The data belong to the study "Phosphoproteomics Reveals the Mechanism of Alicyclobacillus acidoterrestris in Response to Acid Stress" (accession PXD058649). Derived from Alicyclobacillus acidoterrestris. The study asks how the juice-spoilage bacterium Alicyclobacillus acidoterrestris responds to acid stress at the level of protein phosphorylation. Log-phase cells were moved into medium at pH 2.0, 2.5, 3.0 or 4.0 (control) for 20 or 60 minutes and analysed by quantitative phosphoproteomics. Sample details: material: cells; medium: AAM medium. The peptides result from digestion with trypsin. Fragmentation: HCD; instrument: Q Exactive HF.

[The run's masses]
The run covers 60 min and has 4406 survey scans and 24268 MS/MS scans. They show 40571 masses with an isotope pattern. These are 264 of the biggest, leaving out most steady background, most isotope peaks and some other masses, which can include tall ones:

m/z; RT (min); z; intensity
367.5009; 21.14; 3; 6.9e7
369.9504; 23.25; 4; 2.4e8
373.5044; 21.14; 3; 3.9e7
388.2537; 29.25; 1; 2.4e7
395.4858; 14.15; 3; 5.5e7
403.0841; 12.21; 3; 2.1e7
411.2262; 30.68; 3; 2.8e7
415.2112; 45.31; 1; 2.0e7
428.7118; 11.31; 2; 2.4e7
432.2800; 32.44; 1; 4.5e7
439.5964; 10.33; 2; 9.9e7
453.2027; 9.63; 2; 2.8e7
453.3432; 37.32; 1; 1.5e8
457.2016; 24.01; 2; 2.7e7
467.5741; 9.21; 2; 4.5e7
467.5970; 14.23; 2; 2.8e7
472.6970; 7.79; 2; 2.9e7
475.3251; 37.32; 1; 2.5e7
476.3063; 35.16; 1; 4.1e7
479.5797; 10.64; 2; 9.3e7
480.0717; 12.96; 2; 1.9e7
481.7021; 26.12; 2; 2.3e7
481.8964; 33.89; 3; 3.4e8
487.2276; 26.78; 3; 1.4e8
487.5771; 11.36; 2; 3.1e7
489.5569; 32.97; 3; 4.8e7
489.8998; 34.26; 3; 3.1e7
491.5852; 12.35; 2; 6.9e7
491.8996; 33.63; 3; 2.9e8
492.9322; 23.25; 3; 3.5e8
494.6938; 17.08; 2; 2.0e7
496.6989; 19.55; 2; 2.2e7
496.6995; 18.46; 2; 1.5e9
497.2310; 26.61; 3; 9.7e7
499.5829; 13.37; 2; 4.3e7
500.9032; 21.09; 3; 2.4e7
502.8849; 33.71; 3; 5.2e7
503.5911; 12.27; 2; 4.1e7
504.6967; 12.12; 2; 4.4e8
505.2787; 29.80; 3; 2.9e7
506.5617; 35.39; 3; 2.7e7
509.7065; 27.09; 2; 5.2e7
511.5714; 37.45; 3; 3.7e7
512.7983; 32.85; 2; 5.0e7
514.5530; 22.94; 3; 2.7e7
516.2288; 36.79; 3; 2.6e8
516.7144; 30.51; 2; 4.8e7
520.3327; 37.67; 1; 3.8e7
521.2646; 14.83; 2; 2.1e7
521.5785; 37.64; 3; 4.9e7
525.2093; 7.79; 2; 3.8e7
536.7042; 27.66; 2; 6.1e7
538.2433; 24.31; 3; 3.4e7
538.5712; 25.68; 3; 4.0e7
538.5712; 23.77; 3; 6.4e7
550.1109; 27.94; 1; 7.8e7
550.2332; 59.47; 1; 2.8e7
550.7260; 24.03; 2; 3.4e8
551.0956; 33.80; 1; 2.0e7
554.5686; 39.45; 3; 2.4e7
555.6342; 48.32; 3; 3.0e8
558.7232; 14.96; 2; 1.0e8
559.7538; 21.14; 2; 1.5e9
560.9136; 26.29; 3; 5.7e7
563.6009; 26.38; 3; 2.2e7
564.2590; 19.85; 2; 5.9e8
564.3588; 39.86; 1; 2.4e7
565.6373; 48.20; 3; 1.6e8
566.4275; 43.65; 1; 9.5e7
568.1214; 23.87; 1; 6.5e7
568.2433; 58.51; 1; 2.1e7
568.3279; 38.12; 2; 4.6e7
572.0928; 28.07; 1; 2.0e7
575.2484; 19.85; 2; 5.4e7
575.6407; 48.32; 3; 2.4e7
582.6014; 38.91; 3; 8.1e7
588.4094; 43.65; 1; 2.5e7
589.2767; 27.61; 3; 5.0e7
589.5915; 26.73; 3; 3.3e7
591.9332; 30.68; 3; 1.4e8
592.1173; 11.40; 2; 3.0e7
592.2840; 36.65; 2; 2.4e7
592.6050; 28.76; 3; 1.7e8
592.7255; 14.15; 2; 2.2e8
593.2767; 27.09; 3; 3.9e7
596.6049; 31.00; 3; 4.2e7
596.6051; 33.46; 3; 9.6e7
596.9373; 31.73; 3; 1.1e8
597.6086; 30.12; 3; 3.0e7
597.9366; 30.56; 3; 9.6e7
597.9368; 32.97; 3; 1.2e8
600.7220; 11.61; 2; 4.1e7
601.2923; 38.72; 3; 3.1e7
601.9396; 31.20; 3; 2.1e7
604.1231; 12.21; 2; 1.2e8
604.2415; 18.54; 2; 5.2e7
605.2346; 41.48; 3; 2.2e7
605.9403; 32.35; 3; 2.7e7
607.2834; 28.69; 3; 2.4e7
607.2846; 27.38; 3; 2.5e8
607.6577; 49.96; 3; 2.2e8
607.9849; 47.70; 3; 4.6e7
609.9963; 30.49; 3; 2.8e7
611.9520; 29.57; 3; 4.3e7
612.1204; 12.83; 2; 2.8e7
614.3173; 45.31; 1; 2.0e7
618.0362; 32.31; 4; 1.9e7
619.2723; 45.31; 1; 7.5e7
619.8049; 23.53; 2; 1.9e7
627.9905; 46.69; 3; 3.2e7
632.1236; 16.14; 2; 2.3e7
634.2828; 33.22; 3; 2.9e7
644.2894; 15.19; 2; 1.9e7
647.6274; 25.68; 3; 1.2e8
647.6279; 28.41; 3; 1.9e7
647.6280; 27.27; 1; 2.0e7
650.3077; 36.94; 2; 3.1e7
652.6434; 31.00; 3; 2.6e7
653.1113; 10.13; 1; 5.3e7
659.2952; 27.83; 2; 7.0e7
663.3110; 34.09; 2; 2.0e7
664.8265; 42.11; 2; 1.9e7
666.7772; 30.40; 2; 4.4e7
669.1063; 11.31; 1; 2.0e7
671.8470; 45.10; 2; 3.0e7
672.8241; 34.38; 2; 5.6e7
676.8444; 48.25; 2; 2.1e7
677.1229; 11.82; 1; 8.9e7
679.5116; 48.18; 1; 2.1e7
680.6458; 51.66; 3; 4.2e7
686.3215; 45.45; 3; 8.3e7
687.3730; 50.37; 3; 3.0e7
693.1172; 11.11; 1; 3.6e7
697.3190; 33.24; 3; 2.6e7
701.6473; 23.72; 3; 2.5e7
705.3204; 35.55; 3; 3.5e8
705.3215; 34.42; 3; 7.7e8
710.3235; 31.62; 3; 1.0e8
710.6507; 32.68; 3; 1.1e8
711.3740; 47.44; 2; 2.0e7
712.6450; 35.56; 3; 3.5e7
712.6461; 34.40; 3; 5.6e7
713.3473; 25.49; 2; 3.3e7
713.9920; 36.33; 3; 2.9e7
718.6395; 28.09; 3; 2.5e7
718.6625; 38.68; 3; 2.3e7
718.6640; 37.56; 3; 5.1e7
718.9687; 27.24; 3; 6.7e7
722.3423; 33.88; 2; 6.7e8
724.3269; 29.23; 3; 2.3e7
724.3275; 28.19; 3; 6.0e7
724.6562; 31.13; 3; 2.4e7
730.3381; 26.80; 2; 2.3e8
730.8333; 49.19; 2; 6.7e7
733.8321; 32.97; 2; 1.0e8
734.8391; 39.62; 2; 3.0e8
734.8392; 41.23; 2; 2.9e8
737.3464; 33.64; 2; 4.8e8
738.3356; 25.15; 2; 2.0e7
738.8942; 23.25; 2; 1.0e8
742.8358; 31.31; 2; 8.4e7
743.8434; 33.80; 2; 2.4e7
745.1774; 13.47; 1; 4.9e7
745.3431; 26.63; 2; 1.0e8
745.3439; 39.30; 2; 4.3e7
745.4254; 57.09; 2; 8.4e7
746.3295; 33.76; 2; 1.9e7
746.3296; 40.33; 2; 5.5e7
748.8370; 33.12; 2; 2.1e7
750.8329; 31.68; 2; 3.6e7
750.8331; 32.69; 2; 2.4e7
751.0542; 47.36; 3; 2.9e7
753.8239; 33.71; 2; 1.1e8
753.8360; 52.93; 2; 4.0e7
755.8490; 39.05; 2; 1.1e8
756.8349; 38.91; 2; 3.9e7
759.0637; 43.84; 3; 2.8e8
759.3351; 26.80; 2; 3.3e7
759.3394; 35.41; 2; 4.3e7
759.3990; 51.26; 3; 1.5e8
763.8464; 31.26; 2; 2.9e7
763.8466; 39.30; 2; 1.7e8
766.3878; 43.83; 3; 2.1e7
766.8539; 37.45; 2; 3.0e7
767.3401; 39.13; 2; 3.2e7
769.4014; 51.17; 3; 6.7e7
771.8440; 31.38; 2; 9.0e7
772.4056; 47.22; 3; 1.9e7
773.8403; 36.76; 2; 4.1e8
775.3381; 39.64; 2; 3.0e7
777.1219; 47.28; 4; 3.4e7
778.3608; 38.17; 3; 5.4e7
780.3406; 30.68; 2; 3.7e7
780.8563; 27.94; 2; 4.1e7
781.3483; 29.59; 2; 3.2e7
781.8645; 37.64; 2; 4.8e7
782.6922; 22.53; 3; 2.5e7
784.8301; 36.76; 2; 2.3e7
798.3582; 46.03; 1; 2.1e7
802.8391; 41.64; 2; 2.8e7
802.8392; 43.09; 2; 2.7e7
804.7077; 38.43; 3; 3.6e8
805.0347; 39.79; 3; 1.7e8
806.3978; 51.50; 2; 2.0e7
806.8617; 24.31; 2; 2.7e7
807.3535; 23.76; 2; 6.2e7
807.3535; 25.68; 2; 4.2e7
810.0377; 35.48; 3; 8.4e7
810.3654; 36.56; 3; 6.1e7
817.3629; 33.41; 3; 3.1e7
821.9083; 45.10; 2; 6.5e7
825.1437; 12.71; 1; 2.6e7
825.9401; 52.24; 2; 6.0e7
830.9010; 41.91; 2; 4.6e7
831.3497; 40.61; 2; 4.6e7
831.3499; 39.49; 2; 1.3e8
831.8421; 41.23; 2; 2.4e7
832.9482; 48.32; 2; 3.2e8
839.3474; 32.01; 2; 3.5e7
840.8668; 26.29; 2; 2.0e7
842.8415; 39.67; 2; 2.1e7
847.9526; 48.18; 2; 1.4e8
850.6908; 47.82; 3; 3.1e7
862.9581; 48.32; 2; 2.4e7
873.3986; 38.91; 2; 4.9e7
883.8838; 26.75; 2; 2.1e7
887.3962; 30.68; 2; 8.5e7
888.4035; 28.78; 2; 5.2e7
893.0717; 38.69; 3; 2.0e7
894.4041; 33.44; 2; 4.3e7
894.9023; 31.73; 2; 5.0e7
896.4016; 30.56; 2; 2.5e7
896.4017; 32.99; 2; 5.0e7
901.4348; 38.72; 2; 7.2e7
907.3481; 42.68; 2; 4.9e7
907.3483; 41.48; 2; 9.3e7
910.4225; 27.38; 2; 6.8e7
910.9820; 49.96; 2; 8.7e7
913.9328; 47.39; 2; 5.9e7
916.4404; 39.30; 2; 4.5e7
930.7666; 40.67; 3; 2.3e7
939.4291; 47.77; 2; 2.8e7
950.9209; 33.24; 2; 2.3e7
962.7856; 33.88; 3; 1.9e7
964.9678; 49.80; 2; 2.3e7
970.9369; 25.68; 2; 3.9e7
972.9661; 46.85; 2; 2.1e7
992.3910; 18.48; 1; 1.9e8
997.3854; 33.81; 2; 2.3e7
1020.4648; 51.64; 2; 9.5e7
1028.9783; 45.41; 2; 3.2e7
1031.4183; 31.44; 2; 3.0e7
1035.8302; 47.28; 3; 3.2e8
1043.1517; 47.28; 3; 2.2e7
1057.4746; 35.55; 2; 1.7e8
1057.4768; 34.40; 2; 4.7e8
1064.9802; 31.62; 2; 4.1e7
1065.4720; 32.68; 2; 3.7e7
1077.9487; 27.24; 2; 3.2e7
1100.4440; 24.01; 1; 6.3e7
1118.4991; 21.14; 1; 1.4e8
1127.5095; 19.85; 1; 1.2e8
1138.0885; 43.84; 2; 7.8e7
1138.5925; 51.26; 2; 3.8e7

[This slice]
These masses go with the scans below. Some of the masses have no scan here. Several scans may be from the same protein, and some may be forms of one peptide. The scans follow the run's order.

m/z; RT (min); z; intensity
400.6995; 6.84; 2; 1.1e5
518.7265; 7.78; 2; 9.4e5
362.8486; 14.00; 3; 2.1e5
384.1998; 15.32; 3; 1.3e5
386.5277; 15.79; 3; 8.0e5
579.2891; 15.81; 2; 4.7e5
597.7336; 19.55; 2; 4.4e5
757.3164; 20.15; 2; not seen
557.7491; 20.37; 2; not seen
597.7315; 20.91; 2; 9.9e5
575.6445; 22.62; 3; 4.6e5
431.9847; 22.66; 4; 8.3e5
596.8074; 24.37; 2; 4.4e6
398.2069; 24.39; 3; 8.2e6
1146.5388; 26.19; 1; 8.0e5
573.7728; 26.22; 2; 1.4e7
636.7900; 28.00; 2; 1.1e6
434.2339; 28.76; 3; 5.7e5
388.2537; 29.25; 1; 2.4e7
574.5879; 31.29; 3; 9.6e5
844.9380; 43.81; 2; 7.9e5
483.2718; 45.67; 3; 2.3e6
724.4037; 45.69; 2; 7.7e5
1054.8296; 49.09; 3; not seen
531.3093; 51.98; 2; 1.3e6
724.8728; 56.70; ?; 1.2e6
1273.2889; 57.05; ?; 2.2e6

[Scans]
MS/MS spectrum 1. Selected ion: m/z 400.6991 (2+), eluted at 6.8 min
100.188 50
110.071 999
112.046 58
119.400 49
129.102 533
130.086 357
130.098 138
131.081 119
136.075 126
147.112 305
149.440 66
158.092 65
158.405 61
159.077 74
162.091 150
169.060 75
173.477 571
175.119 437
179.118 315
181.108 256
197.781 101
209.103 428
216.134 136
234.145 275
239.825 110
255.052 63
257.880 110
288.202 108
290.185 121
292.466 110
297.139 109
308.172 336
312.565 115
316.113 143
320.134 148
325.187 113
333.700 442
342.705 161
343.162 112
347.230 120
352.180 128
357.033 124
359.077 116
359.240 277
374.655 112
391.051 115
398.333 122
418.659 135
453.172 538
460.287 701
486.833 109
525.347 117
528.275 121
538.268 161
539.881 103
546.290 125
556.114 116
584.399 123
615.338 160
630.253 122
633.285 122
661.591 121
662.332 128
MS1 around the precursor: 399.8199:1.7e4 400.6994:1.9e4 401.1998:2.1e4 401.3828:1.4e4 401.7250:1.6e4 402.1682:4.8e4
What each peak is:
- 110.071: imm. H
- 453.172: b4
- 129.102: y1-H2O
- 209.103: b2
- 130.086: y1-NH3
- 147.112: y1
- 234.145: y2
- 181.108: a2
- 320.134: b3-H2O
- 316.113: internal AED
- 216.134: y2-H2O
- 662.332: y6
- 347.230: y3
First choice: HAEDLSK via the M+1 peak, very high, 99%

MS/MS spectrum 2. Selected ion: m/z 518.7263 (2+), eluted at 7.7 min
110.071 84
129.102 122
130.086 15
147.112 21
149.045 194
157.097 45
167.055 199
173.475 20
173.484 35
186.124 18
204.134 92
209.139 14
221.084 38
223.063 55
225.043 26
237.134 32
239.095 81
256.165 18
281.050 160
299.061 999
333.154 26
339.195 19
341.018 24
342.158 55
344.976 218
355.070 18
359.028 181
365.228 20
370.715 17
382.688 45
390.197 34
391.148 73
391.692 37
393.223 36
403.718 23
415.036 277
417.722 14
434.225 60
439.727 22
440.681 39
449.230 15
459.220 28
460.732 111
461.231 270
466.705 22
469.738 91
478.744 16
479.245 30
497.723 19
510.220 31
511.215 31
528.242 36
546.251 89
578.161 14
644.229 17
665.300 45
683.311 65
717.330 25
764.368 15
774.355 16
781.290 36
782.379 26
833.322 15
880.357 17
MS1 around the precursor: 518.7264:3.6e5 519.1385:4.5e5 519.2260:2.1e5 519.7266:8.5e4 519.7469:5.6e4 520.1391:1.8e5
What each peak is:
- 129.102: a2
- 204.134: y2
- 469.738: prec-H3PO4++
- 546.251: y6-H3PO4
- 110.071: imm. H
- 391.148: y7++
- 683.311: y7-H3PO4
- 342.158: y7-H3PO4++
- 157.097: b2
- 440.681: y8++
- 391.692: y8-H3PO4++
- 781.290: y7
- 393.223: b4
- 390.197: y4
- 459.220: y5-H3PO4
- 782.379: y8-H3PO4
- 147.112: y1
- 365.228: a4
- 256.165: b3
- 186.124: y2-H2O
- 644.229: y6
- 880.357: y8
- 833.322: b8
- 130.086: y1-NH3
First choice: GVVHSS[Phospho]GEGK, low, 60% or GVVHS[Phospho]SGEGK, low, 40%
Localization is not certain.

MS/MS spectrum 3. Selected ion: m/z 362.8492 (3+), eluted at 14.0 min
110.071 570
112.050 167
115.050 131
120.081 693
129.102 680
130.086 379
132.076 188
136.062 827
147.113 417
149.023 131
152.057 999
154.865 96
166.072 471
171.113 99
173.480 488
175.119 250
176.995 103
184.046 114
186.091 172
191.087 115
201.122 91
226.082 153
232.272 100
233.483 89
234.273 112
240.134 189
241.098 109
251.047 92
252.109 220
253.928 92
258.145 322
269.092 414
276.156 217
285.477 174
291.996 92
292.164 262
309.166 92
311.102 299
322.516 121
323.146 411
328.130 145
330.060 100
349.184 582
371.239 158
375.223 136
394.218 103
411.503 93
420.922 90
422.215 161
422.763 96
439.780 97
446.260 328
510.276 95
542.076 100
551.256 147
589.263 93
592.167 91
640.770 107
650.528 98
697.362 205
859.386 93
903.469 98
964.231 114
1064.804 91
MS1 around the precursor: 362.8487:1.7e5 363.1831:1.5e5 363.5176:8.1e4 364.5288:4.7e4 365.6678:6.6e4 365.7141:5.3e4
What each peak is:
- 120.081: imm. F
- 129.102: y1-H2O
- 349.184: y7++
- 110.071: imm. H
- 147.113: y1
- 323.146: internal GGHA
- 130.086: y1-NH3
- 446.260: y4
- 258.145: y2-H2O
- 292.164: y5++
- 252.109: internal GGH
- 276.156: y2
- 697.362: y7
- 226.082: b2-NH3
- 375.223: y3
First choice: NQFGGHAVEK, very high, 99%

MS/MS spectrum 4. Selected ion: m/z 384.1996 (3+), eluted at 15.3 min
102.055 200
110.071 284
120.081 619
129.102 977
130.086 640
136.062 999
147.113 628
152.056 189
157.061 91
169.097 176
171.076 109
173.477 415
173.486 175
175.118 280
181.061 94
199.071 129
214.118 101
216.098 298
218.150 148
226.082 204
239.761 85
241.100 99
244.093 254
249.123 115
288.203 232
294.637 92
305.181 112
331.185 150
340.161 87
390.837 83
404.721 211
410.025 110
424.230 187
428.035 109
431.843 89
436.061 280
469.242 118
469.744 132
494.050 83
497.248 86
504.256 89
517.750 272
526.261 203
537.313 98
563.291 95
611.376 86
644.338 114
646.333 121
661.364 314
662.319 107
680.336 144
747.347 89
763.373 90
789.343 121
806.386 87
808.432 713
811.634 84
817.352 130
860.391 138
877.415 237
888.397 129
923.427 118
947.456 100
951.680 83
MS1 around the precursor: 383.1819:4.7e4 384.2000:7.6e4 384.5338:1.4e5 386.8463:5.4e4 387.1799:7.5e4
What each peak is:
- 129.102: y1-H2O
- 808.432: y7
- 130.086: y1-NH3
- 147.113: y1
- 120.081: imm. F
- 661.364: y6
- 517.750: y9-NH3++
- 404.721: y7++
- 526.261: y9++
- 102.055: imm. E
- 331.185: y6++
- 218.150: y2
- 469.744: y8++ 13C
- 469.242: y8++
- 644.338: y6-NH3
- 305.181: y3
- 214.118: b2
- 504.256: internal EFAR
First choice: VNEFARESAK, very high, 99%

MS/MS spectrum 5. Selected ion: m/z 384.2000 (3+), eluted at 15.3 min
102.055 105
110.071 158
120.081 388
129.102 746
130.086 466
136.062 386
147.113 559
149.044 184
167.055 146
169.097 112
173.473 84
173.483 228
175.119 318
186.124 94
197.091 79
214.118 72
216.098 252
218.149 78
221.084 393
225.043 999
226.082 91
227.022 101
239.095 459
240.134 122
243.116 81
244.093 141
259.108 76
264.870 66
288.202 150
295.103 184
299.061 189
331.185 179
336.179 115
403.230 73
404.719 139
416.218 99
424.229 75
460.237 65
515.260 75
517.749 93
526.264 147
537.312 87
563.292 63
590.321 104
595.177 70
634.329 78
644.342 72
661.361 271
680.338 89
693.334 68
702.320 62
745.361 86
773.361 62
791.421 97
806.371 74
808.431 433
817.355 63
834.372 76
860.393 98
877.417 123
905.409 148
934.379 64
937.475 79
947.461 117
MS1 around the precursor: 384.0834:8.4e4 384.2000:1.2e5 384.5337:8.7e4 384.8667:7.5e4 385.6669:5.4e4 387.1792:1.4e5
The same precursor as scan 4 and at about the same time. Recurring here: that scan's b2, y1, y2, y6, y6++, y7, y7++ and y9++.
What each peak is:
- 129.102: y1-H2O
- 147.113: y1
- 130.086: y1-NH3
- 808.431: y7
- 120.081: imm. F
- 661.361: y6
- 331.185: y6++
- 526.264: y9++
- 404.719: y7++
- 102.055: imm. E
- 590.321: y5
- 416.218: y4-H2O
- 186.124: a2
- 517.749: y9-NH3++
- 937.475: y8
- 197.091: b2-NH3
- 218.149: y2
- 214.118: b2
- 460.237: y8-H2O++
First choice: VNEFARESAK, very high, 99%

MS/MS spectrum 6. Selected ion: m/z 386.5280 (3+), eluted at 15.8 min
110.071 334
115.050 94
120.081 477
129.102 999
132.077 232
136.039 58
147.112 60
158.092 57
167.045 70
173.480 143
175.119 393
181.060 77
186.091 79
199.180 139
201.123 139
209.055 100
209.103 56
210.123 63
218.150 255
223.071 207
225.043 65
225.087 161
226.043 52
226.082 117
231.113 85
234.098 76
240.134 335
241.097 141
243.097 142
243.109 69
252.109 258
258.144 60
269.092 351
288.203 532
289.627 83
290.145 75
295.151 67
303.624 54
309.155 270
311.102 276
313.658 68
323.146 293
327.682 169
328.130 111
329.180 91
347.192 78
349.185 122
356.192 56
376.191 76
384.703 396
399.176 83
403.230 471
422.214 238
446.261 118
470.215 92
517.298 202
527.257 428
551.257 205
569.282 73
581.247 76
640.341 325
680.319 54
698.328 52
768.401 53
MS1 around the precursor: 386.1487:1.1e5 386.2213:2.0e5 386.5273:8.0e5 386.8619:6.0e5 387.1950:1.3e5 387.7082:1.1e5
Compared with scan 3, this peptide measures about 71.04 Da heavier. Moved by the same mass, divided by the ion's charge: scan 3's y1 to 218.150 (y2 here), y2 to 347.192 (y3 here), y3 to 446.261 (y4 here), y4 to 517.298 (y5 here), y5++ to 327.682 (y6++ here).
What each peak is:
- 120.081: imm. F
- 384.703: y8++
- 110.071: imm. H
- 323.146: internal GGHA
- 252.109: internal GGH
- 218.150: y2
- 517.298: y5
- 327.682: y6++
- 201.123: y2-NH3
- 446.261: y4
- 226.082: b2-NH3
- 329.180: y3-H2O
- 399.176: internal FGGH
- 347.192: y3
- 376.191: y8-NH3++
- 243.109: b2
- 356.192: y7++
- 768.401: y8
First choice: NQFGGHAVEKA, very high, 99%

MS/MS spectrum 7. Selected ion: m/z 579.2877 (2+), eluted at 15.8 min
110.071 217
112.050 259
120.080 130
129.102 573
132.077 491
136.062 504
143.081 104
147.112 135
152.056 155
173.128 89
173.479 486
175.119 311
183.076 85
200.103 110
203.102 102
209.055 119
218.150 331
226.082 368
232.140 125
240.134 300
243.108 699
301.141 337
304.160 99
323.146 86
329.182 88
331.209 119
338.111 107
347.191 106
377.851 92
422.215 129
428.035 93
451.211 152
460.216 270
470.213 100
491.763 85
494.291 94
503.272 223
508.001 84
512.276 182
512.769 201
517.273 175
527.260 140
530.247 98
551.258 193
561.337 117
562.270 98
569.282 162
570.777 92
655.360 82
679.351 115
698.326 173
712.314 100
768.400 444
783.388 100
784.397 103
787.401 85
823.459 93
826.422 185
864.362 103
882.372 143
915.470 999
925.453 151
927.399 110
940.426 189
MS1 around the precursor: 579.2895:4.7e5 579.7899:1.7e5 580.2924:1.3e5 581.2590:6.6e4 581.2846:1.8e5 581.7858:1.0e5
Same neutral mass as scan 6, at another charge and at about the same time. Shared peaks include scan 6's b2, y2, y3 and y8.
What each peak is:
- 915.470: y9
- 243.108: b2
- 768.400: y8
- 226.082: b2-NH3
- 218.150: y2
- 110.071: imm. H
- 940.426: b9
- 120.080: imm. F
- 347.191: y3
- 712.314: b7
- 570.777: prec-NH3++
- 329.182: y3-H2O
- 323.146: internal GGHA
First choice: NQFGGHAVEKA, very high, 98%

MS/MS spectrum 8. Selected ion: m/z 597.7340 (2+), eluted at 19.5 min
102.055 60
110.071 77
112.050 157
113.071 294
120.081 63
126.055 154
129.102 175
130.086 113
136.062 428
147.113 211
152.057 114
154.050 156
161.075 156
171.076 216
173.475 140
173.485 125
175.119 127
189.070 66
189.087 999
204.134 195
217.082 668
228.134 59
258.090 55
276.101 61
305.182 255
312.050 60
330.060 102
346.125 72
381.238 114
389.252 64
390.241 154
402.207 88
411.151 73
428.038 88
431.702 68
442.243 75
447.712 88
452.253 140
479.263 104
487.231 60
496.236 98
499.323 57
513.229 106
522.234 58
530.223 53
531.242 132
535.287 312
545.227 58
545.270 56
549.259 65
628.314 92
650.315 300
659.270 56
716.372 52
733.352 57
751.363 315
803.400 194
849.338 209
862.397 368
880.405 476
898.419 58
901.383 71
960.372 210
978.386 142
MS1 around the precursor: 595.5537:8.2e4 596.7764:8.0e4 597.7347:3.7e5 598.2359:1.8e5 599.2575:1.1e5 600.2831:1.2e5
What each peak is:
- 189.087: a2
- 217.082: b2
- 880.405: y8-H3PO4
- 751.363: y7-H3PO4
- 535.287: y5-H3PO4
- 650.315: y6-H3PO4
- 305.182: y3
- 147.113: y1
- 960.372: y8-H2O
- 849.338: y7
- 204.134: y2
- 129.102: y1-H2O
- 978.386: y8
- 452.253: y4
- 130.086: y1-NH3
- 346.125: b3
- 120.081: imm. F
- 102.055: imm. E
First choice: SEETDT[Phospho]FTGK, very high, 98%

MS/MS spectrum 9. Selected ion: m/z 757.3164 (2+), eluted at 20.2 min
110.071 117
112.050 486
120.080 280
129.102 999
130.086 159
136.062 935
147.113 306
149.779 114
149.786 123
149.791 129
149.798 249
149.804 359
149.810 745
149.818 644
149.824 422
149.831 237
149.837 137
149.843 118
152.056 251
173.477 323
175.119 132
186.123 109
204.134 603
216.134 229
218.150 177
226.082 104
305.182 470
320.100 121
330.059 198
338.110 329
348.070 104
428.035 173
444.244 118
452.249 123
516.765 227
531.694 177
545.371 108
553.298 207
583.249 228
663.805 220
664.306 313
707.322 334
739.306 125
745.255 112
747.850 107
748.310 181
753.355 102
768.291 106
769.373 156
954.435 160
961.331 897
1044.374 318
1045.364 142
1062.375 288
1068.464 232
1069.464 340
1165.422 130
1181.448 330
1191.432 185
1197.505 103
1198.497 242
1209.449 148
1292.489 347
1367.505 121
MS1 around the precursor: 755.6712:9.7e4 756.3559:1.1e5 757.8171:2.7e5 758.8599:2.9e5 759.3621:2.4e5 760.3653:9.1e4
Relative to scan 8, the neutral mass is about 319.16 Da heavier. Recurring here: that scan's y1, y2, y3 and y4.
What each peak is:
- 129.102: y1-H2O
- 961.331: b7
- 204.134: y2
- 305.182: y3
- 1292.489: b10-H2O
- 1181.448: a9
- 1044.374: b8-H2O
- 147.113: y1
- 1062.375: b8
- 120.080: imm. F
- 553.298: y5
- 1191.432: b9-H2O
- 748.310: prec-H2O++
- 531.694: b8++
- 130.086: y1-NH3
- 769.373: y7
- 1209.449: b9
- 452.249: y4
- 1367.505: b11
- 745.255: b5
- 186.123: y2-H2O
First choice: Y[Phospho]RSEETDTFTGK, very high, 98%

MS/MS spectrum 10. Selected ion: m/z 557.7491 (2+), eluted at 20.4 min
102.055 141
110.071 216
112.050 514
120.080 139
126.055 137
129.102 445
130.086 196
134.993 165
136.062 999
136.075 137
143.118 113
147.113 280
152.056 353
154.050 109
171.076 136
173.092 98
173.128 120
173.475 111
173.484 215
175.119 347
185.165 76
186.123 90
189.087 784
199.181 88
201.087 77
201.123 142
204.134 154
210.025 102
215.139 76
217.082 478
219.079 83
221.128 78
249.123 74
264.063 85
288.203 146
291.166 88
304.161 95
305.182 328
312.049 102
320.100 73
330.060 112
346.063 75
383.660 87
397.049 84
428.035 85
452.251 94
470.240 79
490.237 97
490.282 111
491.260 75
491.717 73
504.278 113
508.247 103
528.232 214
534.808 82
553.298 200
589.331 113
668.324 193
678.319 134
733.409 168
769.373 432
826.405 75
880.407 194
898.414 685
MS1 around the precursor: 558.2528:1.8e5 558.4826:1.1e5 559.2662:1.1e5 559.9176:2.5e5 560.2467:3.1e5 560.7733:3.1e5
Relative to scan 8, the neutral mass is about 79.97 Da lighter. The peaks in common include that scan's b2, y1, y2, y3 and y4. Shifted by that mass: scan 8's y7 to 769.373, y8 to 898.414.
What each peak is:
- 189.087: a2
- 898.414: y8
- 217.082: b2
- 129.102: y1-H2O
- 769.373: y7
- 305.182: y3
- 147.113: y1
- 553.298: y5
- 130.086: y1-NH3
- 880.407: y8-H2O
- 668.324: y6
- 204.134: y2
- 102.055: imm. E
- 120.080: imm. F
- 452.251: y4
- 186.123: y2-H2O
First choice: SEETDTFTGK, very high, 99%

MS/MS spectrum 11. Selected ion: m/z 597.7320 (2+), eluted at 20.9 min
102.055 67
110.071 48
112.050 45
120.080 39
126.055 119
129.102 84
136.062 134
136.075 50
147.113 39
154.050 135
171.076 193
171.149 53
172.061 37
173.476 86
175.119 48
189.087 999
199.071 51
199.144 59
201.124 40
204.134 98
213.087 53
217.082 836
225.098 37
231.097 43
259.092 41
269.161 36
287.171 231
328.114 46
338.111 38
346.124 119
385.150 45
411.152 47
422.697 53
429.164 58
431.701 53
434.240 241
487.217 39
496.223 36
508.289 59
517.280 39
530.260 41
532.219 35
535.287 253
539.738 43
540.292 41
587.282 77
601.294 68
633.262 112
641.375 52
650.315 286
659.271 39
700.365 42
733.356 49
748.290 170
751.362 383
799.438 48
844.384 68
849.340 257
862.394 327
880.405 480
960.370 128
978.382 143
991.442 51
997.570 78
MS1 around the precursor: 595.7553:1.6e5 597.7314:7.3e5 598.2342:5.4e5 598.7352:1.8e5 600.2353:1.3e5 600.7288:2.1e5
The same precursor as scan 8. A modification may sit on another residue here, which would move the fragments between the two sites. The peaks in common include scan 8's b2, b3, y1, y2, y7 and y8.
What each peak is:
- 189.087: a2
- 217.082: b2
- 880.405: y8-H3PO4
- 751.362: y7-H3PO4
- 650.315: y6-H3PO4
- 849.340: y7
- 535.287: y5-H3PO4
- 434.240: y4-H3PO4
- 287.171: y3-H3PO4
- 748.290: y6
- 978.382: y8
- 960.370: y8-H2O
- 346.124: b3
- 633.262: y5
- 204.134: y2
- 129.102: y1-H2O
- 102.055: imm. E
- 429.164: b4-H2O
- 213.087: internal ET-H2O
- 199.071: b2-H2O
- 328.114: b3-H2O
- 385.150: y3
- 231.097: internal ET
- 259.092: internal EE
- 147.113: y1
- 120.080: imm. F
- 532.219: y4
First choice: SEETDTFT[Phospho]GK, very high, 99%

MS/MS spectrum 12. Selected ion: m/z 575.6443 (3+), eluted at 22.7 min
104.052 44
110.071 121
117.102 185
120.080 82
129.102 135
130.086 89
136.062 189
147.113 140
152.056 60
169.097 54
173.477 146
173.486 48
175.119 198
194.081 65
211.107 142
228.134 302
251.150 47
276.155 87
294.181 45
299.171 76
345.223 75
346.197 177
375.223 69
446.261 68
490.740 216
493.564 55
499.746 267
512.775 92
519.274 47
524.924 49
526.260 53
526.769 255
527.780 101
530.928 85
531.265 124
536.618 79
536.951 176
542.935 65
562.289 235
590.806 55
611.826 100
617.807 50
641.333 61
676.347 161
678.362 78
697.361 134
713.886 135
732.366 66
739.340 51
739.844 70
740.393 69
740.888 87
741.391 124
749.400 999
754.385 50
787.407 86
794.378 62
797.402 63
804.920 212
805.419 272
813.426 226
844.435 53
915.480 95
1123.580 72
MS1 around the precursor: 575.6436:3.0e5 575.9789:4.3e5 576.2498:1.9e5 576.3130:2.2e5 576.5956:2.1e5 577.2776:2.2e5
Against scan 3, this peptide measures about 638.39 Da heavier. The peaks in common include that scan's y1, y2, y3, y4 and y7.
What each peak is:
- 749.400: y14++
- 228.134: b2
- 805.419: y15-NH3++ 13C
- 813.426: y15++
- 804.920: y15-NH3++
- 211.107: b2-NH3
- 147.113: y1
- 129.102: y1-H2O
- 713.886: y13++
- 697.361: y7
- 741.391: y14-NH3++ 13C
- 110.071: imm. H
- 130.086: y1-NH3
- 276.155: y2
- 740.888: y14-NH3++
- 120.080: imm. F
- 678.362: y12++
- 299.171: b3
- 740.393: y14-H2O++
- 375.223: y3
- 446.261: y4
- 844.435: y8
First choice: VQAALRNQFGGHAVEK, very high, 99%

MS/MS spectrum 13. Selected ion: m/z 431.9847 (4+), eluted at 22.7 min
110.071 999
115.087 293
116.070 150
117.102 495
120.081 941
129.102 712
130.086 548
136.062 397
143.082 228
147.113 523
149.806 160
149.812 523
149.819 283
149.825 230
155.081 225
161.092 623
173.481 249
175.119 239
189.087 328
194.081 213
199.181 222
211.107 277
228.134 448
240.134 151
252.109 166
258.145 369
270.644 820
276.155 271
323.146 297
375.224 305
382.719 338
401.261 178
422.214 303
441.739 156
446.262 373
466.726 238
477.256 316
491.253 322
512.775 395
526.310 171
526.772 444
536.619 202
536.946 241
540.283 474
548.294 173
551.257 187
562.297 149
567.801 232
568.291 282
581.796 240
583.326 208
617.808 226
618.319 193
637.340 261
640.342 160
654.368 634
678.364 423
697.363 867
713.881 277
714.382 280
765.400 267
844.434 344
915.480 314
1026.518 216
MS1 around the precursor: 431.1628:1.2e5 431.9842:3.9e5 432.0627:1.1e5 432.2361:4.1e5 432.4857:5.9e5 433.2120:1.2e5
The same neutral mass as scan 12, in a different charge state and at about the same time. The peaks in common include that scan's y1, y2, y3, y4, y7, y8, y12++ and y13++.
What each peak is:
- 110.071: imm. H
- 120.081: imm. F
- 697.363: y7
- 129.102: y1-H2O
- 130.086: y1-NH3
- 147.113: y1
- 228.134: b2
- 678.364: y12++
- 446.262: y4
- 258.145: y2-H2O
- 844.434: y8
- 375.224: y3
- 323.146: internal GGHA
- 714.382: y13++ 13C
- 713.881: y13++
- 211.107: b2-NH3
- 276.155: y2
- 252.109: internal GGH
- 640.342: y6
First choice: VQAALRNQFGGHAVEK, very high, 99%

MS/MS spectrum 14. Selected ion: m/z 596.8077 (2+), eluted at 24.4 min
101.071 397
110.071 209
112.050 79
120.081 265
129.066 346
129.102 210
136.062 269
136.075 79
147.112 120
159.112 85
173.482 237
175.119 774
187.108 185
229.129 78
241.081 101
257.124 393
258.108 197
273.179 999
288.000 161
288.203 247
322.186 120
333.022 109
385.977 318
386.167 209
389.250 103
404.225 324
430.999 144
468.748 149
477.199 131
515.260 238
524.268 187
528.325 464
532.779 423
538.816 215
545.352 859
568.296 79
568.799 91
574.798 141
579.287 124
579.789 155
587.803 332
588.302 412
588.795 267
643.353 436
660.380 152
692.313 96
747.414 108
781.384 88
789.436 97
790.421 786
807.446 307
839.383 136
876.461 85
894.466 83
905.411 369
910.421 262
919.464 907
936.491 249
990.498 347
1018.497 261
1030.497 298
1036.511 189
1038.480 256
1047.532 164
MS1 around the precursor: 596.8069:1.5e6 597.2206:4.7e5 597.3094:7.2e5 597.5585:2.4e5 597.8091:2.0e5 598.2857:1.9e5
What each peak is:
- 919.464: y7-NH3
- 545.352: y4
- 790.421: y6-NH3
- 175.119: y1
- 528.325: y4-NH3
- 643.353: y5-NH3
- 532.779: y8++
- 588.302: prec-H2O++ 13C
- 101.071: a2
- 257.124: b3
- 905.411: b8
- 990.498: a9
- 129.066: b2
- 587.803: prec-H2O++
- 404.225: y6++
- 807.446: y6
- 120.081: imm. F
- 1018.497: b9
- 936.491: y7
- 288.203: y2
- 386.167: b4
- 258.108: internal QE
- 524.268: y8-NH3++
- 660.380: y5
- 468.748: y7++
- 789.436: y6-H2O
- 568.799: y9++ 13C
- 568.296: y9++
- 229.129: a3
First choice: GAQEFDTRIR, very high, 99%

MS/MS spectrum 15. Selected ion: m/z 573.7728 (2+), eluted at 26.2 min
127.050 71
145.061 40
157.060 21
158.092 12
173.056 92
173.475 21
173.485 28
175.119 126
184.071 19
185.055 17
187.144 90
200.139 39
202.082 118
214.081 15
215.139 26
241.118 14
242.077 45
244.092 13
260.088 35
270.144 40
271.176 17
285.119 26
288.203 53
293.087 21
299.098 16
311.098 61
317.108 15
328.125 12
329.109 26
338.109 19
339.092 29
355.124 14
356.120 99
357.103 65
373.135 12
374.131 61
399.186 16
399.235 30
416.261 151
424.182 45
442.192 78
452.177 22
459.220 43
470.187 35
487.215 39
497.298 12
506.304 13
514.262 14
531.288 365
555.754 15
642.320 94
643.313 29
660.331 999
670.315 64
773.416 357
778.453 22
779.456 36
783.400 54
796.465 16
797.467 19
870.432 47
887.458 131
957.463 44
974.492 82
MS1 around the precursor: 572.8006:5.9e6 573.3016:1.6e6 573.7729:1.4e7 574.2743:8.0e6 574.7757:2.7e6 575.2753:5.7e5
What each peak is:
- 660.331: y5
- 531.288: y4
- 773.416: y6
- 416.261: y3
- 887.458: y7
- 175.119: y1
- 202.082: internal SN
- 356.120: b4-H2O
- 642.320: y5-H2O
- 173.056: b2
- 974.492: y8
- 357.103: b4-NH3
- 374.131: b4
- 288.203: y2
- 870.432: y7-NH3
- 242.077: b3-H2O
- 957.463: y8-NH3
- 459.220: a5
- 145.061: a2
- 487.215: b5
- 470.187: b5-NH3
- 260.088: b3
- 399.235: y3-NH3
- 184.071: internal SN-H2O
- 271.176: y2-NH3
- 299.098: internal DSN-H2O
- 317.108: internal DSN
- 514.262: y4-NH3
- 355.124: internal EDQ-H2O
- 244.092: internal DQ
- 373.135: internal EDQ
- 158.092: y1-NH3
First choice: GDSNIEDQIR, very high, 99%

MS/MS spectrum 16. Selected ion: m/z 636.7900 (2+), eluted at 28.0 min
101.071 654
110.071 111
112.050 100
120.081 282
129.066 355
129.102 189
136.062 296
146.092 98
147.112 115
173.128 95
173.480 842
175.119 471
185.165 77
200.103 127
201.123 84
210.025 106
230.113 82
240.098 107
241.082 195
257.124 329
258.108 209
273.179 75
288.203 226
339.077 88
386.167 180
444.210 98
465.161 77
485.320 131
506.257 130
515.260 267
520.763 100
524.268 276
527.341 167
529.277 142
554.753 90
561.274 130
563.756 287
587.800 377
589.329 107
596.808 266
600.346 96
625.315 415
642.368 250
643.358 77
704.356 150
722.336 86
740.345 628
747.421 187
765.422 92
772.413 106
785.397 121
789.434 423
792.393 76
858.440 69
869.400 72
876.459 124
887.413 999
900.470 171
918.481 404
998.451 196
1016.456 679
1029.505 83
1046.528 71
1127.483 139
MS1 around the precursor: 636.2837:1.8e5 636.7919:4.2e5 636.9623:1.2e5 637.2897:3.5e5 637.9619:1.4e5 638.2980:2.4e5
Compared with scan 14, the neutral mass is about 79.96 Da heavier. Shared peaks include scan 14's b2, b3, b4, y1 and y2. Moved by the same mass, divided by the ion's charge: scan 14's y4 to 625.315, y5 to 740.345, y6 to 887.413, y6++ to 444.210, y7 to 1016.456.
What each peak is:
- 887.413: y6
- 1016.456: y7
- 101.071: a2
- 740.345: y5
- 175.119: y1
- 789.434: y6-H3PO4
- 625.315: y4
- 918.481: y7-H3PO4
- 587.800: prec-H3PO4++
- 129.066: b2
- 257.124: b3
- 563.756: y8-H2O++
- 120.081: imm. F
- 642.368: y5-H3PO4
- 288.203: y2
- 258.108: internal QE
- 998.451: y7-H2O
- 386.167: b4
- 527.341: y4-H3PO4
- 1127.483: y8-NH3
- 200.103: internal AQ
- 240.098: b3-NH3
- 444.210: y6++
- 722.336: y5-H2O
- 230.113: internal QE-CO
- 869.400: y6-H2O
- 1046.528: y8-H3PO4
First choice: GAQEFDT[Phospho]RIR, very high, 99%

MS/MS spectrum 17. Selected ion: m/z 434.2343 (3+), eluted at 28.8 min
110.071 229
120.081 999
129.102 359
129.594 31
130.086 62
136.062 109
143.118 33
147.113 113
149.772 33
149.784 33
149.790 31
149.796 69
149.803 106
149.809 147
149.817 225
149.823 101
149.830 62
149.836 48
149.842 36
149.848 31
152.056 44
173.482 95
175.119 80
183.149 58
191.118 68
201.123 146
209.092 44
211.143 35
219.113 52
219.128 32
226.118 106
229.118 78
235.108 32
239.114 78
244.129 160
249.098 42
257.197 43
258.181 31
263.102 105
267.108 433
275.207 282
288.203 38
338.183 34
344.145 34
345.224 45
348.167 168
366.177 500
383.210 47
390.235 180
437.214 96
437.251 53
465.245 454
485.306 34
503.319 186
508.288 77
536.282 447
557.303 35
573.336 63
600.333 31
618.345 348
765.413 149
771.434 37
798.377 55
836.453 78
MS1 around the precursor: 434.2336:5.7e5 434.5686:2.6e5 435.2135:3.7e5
What each peak is:
- 120.081: imm. F
- 366.177: b3
- 465.245: b4
- 536.282: b5
- 267.108: b2
- 129.102: y1-H2O
- 618.345: y5
- 275.207: y2
- 110.071: imm. H
- 503.319: y4
- 390.235: y3
- 348.167: b3-H2O
- 244.129: internal DK
- 765.413: y6
- 201.123: internal EV-CO
- 147.113: y1
- 263.102: internal FD
- 229.118: internal EV
- 836.453: y7
- 239.114: a2
- 508.288: a5
- 191.118: internal AF-CO
- 130.086: y1-NH3
- 798.377: b7
- 437.251: a4
- 219.113: internal AF
- 383.210: y6++
- 257.197: y2-H2O
- 249.098: b2-H2O
- 338.183: a3
- 485.306: y4-H2O
- 344.145: internal DLD
- 235.108: internal FD-CO
- 129.594: y2-NH3++
- 600.333: y5-H2O
- 258.181: y2-NH3
First choice: HEVVAFDLDKK, very high, 99%

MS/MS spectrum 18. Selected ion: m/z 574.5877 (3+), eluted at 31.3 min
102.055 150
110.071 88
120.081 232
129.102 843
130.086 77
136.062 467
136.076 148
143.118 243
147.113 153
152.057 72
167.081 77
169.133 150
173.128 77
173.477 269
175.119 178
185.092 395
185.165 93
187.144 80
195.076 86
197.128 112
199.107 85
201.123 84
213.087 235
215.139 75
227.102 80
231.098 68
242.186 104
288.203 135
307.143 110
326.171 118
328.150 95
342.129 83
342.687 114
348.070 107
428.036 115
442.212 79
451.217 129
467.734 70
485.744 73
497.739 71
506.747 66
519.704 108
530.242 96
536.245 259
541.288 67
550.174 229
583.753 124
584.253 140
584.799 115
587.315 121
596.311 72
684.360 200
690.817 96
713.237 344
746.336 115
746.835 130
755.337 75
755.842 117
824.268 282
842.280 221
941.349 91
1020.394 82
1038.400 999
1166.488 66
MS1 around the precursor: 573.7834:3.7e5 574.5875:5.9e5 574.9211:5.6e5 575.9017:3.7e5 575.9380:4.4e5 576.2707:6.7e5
What each peak is:
- 1038.400: y7
- 129.102: y1-H2O
- 185.092: a2
- 713.237: y4
- 824.268: y5-H2O
- 536.245: y12+++
- 213.087: b2
- 550.174: y3
- 842.280: y5
- 684.360: b6
- 147.113: y1
- 102.055: imm. E
- 169.133: internal PV-CO
- 136.076: imm. Y
- 584.253: y8++ 13C
- 746.835: y11-H2O++ 13C
- 583.753: y8++
- 326.171: internal PVE
- 755.842: y11++ 13C
- 746.336: y11-H2O++
- 197.128: internal PV
- 307.143: y2
- 519.704: y7++
- 242.186: internal LK
- 690.817: y10++
- 328.150: internal PET
- 941.349: y6
- 195.076: b2-H2O
- 199.107: internal PE-CO
- 342.129: b3
- 1020.394: y7-H2O
- 187.144: internal TL-CO
- 227.102: internal PE
- 130.086: y1-NH3
- 755.337: y11++
- 215.139: internal TL
- 231.098: internal ET
- 1166.488: y8
First choice: DPETLKPVEYY[Phospho]C[Carbamidomethyl]K, very high, 98%

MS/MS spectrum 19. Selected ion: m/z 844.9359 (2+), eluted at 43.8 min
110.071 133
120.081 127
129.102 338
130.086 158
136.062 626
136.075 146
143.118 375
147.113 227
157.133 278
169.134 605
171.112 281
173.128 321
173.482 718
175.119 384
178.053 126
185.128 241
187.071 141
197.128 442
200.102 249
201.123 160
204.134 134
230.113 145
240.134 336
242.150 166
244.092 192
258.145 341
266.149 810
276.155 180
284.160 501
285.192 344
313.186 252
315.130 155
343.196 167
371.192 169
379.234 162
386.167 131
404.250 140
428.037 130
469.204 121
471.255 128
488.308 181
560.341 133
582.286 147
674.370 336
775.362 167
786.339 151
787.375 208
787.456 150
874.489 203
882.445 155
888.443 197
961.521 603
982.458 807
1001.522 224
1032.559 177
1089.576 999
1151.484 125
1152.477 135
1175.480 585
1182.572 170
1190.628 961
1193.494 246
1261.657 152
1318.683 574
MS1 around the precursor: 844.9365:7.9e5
What each peak is:
- 1089.576: y11
- 1190.628: y12
- 961.521: y9
- 1318.683: y14
- 258.145: y2-H2O
- 129.102: y1-H2O
- 674.370: y6
- 157.133: a2
- 185.128: b2
- 147.113: y1
- 874.489: y8
- 244.092: internal GEG
- 488.308: y4
- 276.155: y2
- 1032.559: y10
- 371.192: b4
- 343.196: a4
- 242.150: b3
- 130.086: y1-NH3
- 315.130: internal AGEG
- 1261.657: y13
- 787.456: y7
- 582.286: b7-H2O
- 230.113: internal GAT
First choice: LAGEGATGASSIADLVEK, very high, 99%

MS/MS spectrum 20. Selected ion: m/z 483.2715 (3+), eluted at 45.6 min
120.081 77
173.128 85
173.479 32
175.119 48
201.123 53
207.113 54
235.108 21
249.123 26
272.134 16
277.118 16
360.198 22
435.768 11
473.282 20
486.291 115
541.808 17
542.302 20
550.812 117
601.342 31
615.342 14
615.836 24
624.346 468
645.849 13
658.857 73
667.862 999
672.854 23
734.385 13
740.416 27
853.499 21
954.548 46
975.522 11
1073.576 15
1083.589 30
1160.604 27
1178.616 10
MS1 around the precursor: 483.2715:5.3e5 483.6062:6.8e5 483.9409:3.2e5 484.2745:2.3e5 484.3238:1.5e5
What each peak is:
- 667.862: y11++
- 624.346: y10++
- 550.812: y9++
- 486.291: y8++
- 173.128: a2
- 120.081: imm. F
- 658.857: y11-H2O++
- 207.113: internal SF-CO
- 201.123: b2
- 175.119: y1
- 954.548: y8-NH3
- 601.342: y5
- 1083.589: y9-NH3
- 740.416: y6-NH3
- 249.123: internal FE-CO
- 615.836: y10-NH3++
- 360.198: y3
- 235.108: internal SF
- 853.499: y7-NH3
- 473.282: y4
- 542.302: y9-NH3++
- 541.808: y9-H2O++
- 277.118: internal FE
- 272.134: y2-NH3
- 615.342: y10-H2O++
- 975.522: b8
- 435.768: y7++
First choice: ISFETLRQLANR, very high, 99%

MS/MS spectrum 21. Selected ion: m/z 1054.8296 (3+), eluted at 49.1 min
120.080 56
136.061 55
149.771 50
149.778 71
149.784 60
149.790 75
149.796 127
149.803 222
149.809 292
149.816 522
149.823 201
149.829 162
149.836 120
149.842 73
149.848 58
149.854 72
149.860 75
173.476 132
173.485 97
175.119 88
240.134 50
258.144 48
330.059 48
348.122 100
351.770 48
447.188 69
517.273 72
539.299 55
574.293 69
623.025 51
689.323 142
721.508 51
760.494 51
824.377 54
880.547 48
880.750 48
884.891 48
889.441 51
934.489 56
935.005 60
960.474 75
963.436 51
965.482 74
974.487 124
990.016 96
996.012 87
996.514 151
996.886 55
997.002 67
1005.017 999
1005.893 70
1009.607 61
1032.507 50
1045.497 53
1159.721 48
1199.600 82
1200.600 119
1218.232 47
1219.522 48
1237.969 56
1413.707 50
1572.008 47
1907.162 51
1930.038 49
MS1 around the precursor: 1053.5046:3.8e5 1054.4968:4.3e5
What each peak is: none made
First choice: unknown

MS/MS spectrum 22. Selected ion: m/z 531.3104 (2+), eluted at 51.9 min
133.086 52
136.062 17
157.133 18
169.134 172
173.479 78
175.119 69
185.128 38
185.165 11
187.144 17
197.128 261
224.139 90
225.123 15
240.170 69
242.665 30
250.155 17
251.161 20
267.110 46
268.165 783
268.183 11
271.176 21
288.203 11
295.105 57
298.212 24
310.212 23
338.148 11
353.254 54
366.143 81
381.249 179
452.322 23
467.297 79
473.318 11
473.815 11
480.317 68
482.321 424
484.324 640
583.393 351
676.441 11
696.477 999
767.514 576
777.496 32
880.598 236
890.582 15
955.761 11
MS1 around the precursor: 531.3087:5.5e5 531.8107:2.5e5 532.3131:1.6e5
What each peak is:
- 696.477: y6
- 268.165: b3-H3PO4
- 484.324: y4
- 767.514: y7
- 482.321: prec-H3PO4++
- 583.393: y5
- 197.128: b2-H3PO4
- 880.598: y8
- 381.249: b4-H3PO4
- 366.143: b3
- 467.297: y4-NH3
- 175.119: y1
- 480.317: b5-H3PO4
- 295.105: b2
- 267.110: a2
- 185.128: internal LA
- 242.665: y4++
- 298.212: internal LAL
- 310.212: internal LVP
- 271.176: y2-NH3
- 157.133: internal LA-CO
- 676.441: b7-H3PO4
- 288.203: y2
- 338.148: a3
First choice: T[Phospho]LALVPVLR, very high, 99%

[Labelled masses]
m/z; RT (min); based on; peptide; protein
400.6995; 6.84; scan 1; HAEDLSK via the M+1 peak; gnd
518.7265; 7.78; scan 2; GVVHSS[Phospho]GEGK (site uncertain); gnd
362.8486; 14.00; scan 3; NQFGGHAVEK; gnd
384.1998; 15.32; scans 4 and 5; VNEFARESAK; SIR2 family protein (T0C471)
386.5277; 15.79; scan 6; NQFGGHAVEKA; gnd
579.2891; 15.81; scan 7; NQFGGHAVEKA; gnd
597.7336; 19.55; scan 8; SEETDT[Phospho]FTGK; gnd
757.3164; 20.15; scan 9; Y[Phospho]RSEETDTFTGK; gnd
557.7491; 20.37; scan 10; SEETDTFTGK; gnd
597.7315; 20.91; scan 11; SEETDTFT[Phospho]GK; gnd
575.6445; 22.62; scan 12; VQAALRNQFGGHAVEK; gnd
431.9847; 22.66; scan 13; VQAALRNQFGGHAVEK; gnd
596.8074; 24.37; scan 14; GAQEFDTRIR; amaP
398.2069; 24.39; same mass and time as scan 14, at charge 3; GAQEFDTRIR; amaP
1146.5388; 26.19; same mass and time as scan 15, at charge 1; GDSNIEDQIR; SIR2 family protein (T0C471)
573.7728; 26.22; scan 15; GDSNIEDQIR; SIR2 family protein (T0C471)
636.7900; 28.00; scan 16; GAQEFDT[Phospho]RIR; amaP
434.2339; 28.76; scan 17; HEVVAFDLDKK; gnd
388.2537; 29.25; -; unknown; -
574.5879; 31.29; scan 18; DPETLKPVEYY[Phospho]C[Carbamidomethyl]K; upp
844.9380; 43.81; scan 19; LAGEGATGASSIADLVEK; gnd
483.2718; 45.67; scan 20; ISFETLRQLANR; amaP
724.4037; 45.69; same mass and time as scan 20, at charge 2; ISFETLRQLANR; amaP
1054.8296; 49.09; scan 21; unknown; -
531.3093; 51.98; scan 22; T[Phospho]LALVPVLR; upp
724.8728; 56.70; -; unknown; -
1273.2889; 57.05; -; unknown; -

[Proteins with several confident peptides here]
- Scans 1, 2, 3, 6, 7, 8, 9, 10, 11, 12, 13, 17 and 19: 9 peptides of Decarboxylating 6-phosphogluconate dehydrogenase (gnd, T0CYB3). These scans cover residues 24-34, 39-56, 104-110, 237-246 and 270-298 of its 298 residues.
- Scans 4, 5 and 15: 2 peptides of SIR2 family protein (K1I37_00405, T0C471). These scans cover residues 86-95 and 100-109 of its 434 residues.
- Scans 14, 16 and 20: 2 peptides of Alkaline shock response membrane anchor protein AmaP (amaP, T0DC60). These scans cover residues 87-98 and 105-114 of its 179 residues.
- Scans 18 and 22: 2 peptides of Uracil phosphoribosyltransferase (upp, T0BXP3). These scans cover residues 71-79 and 105-117 of its 209 residues.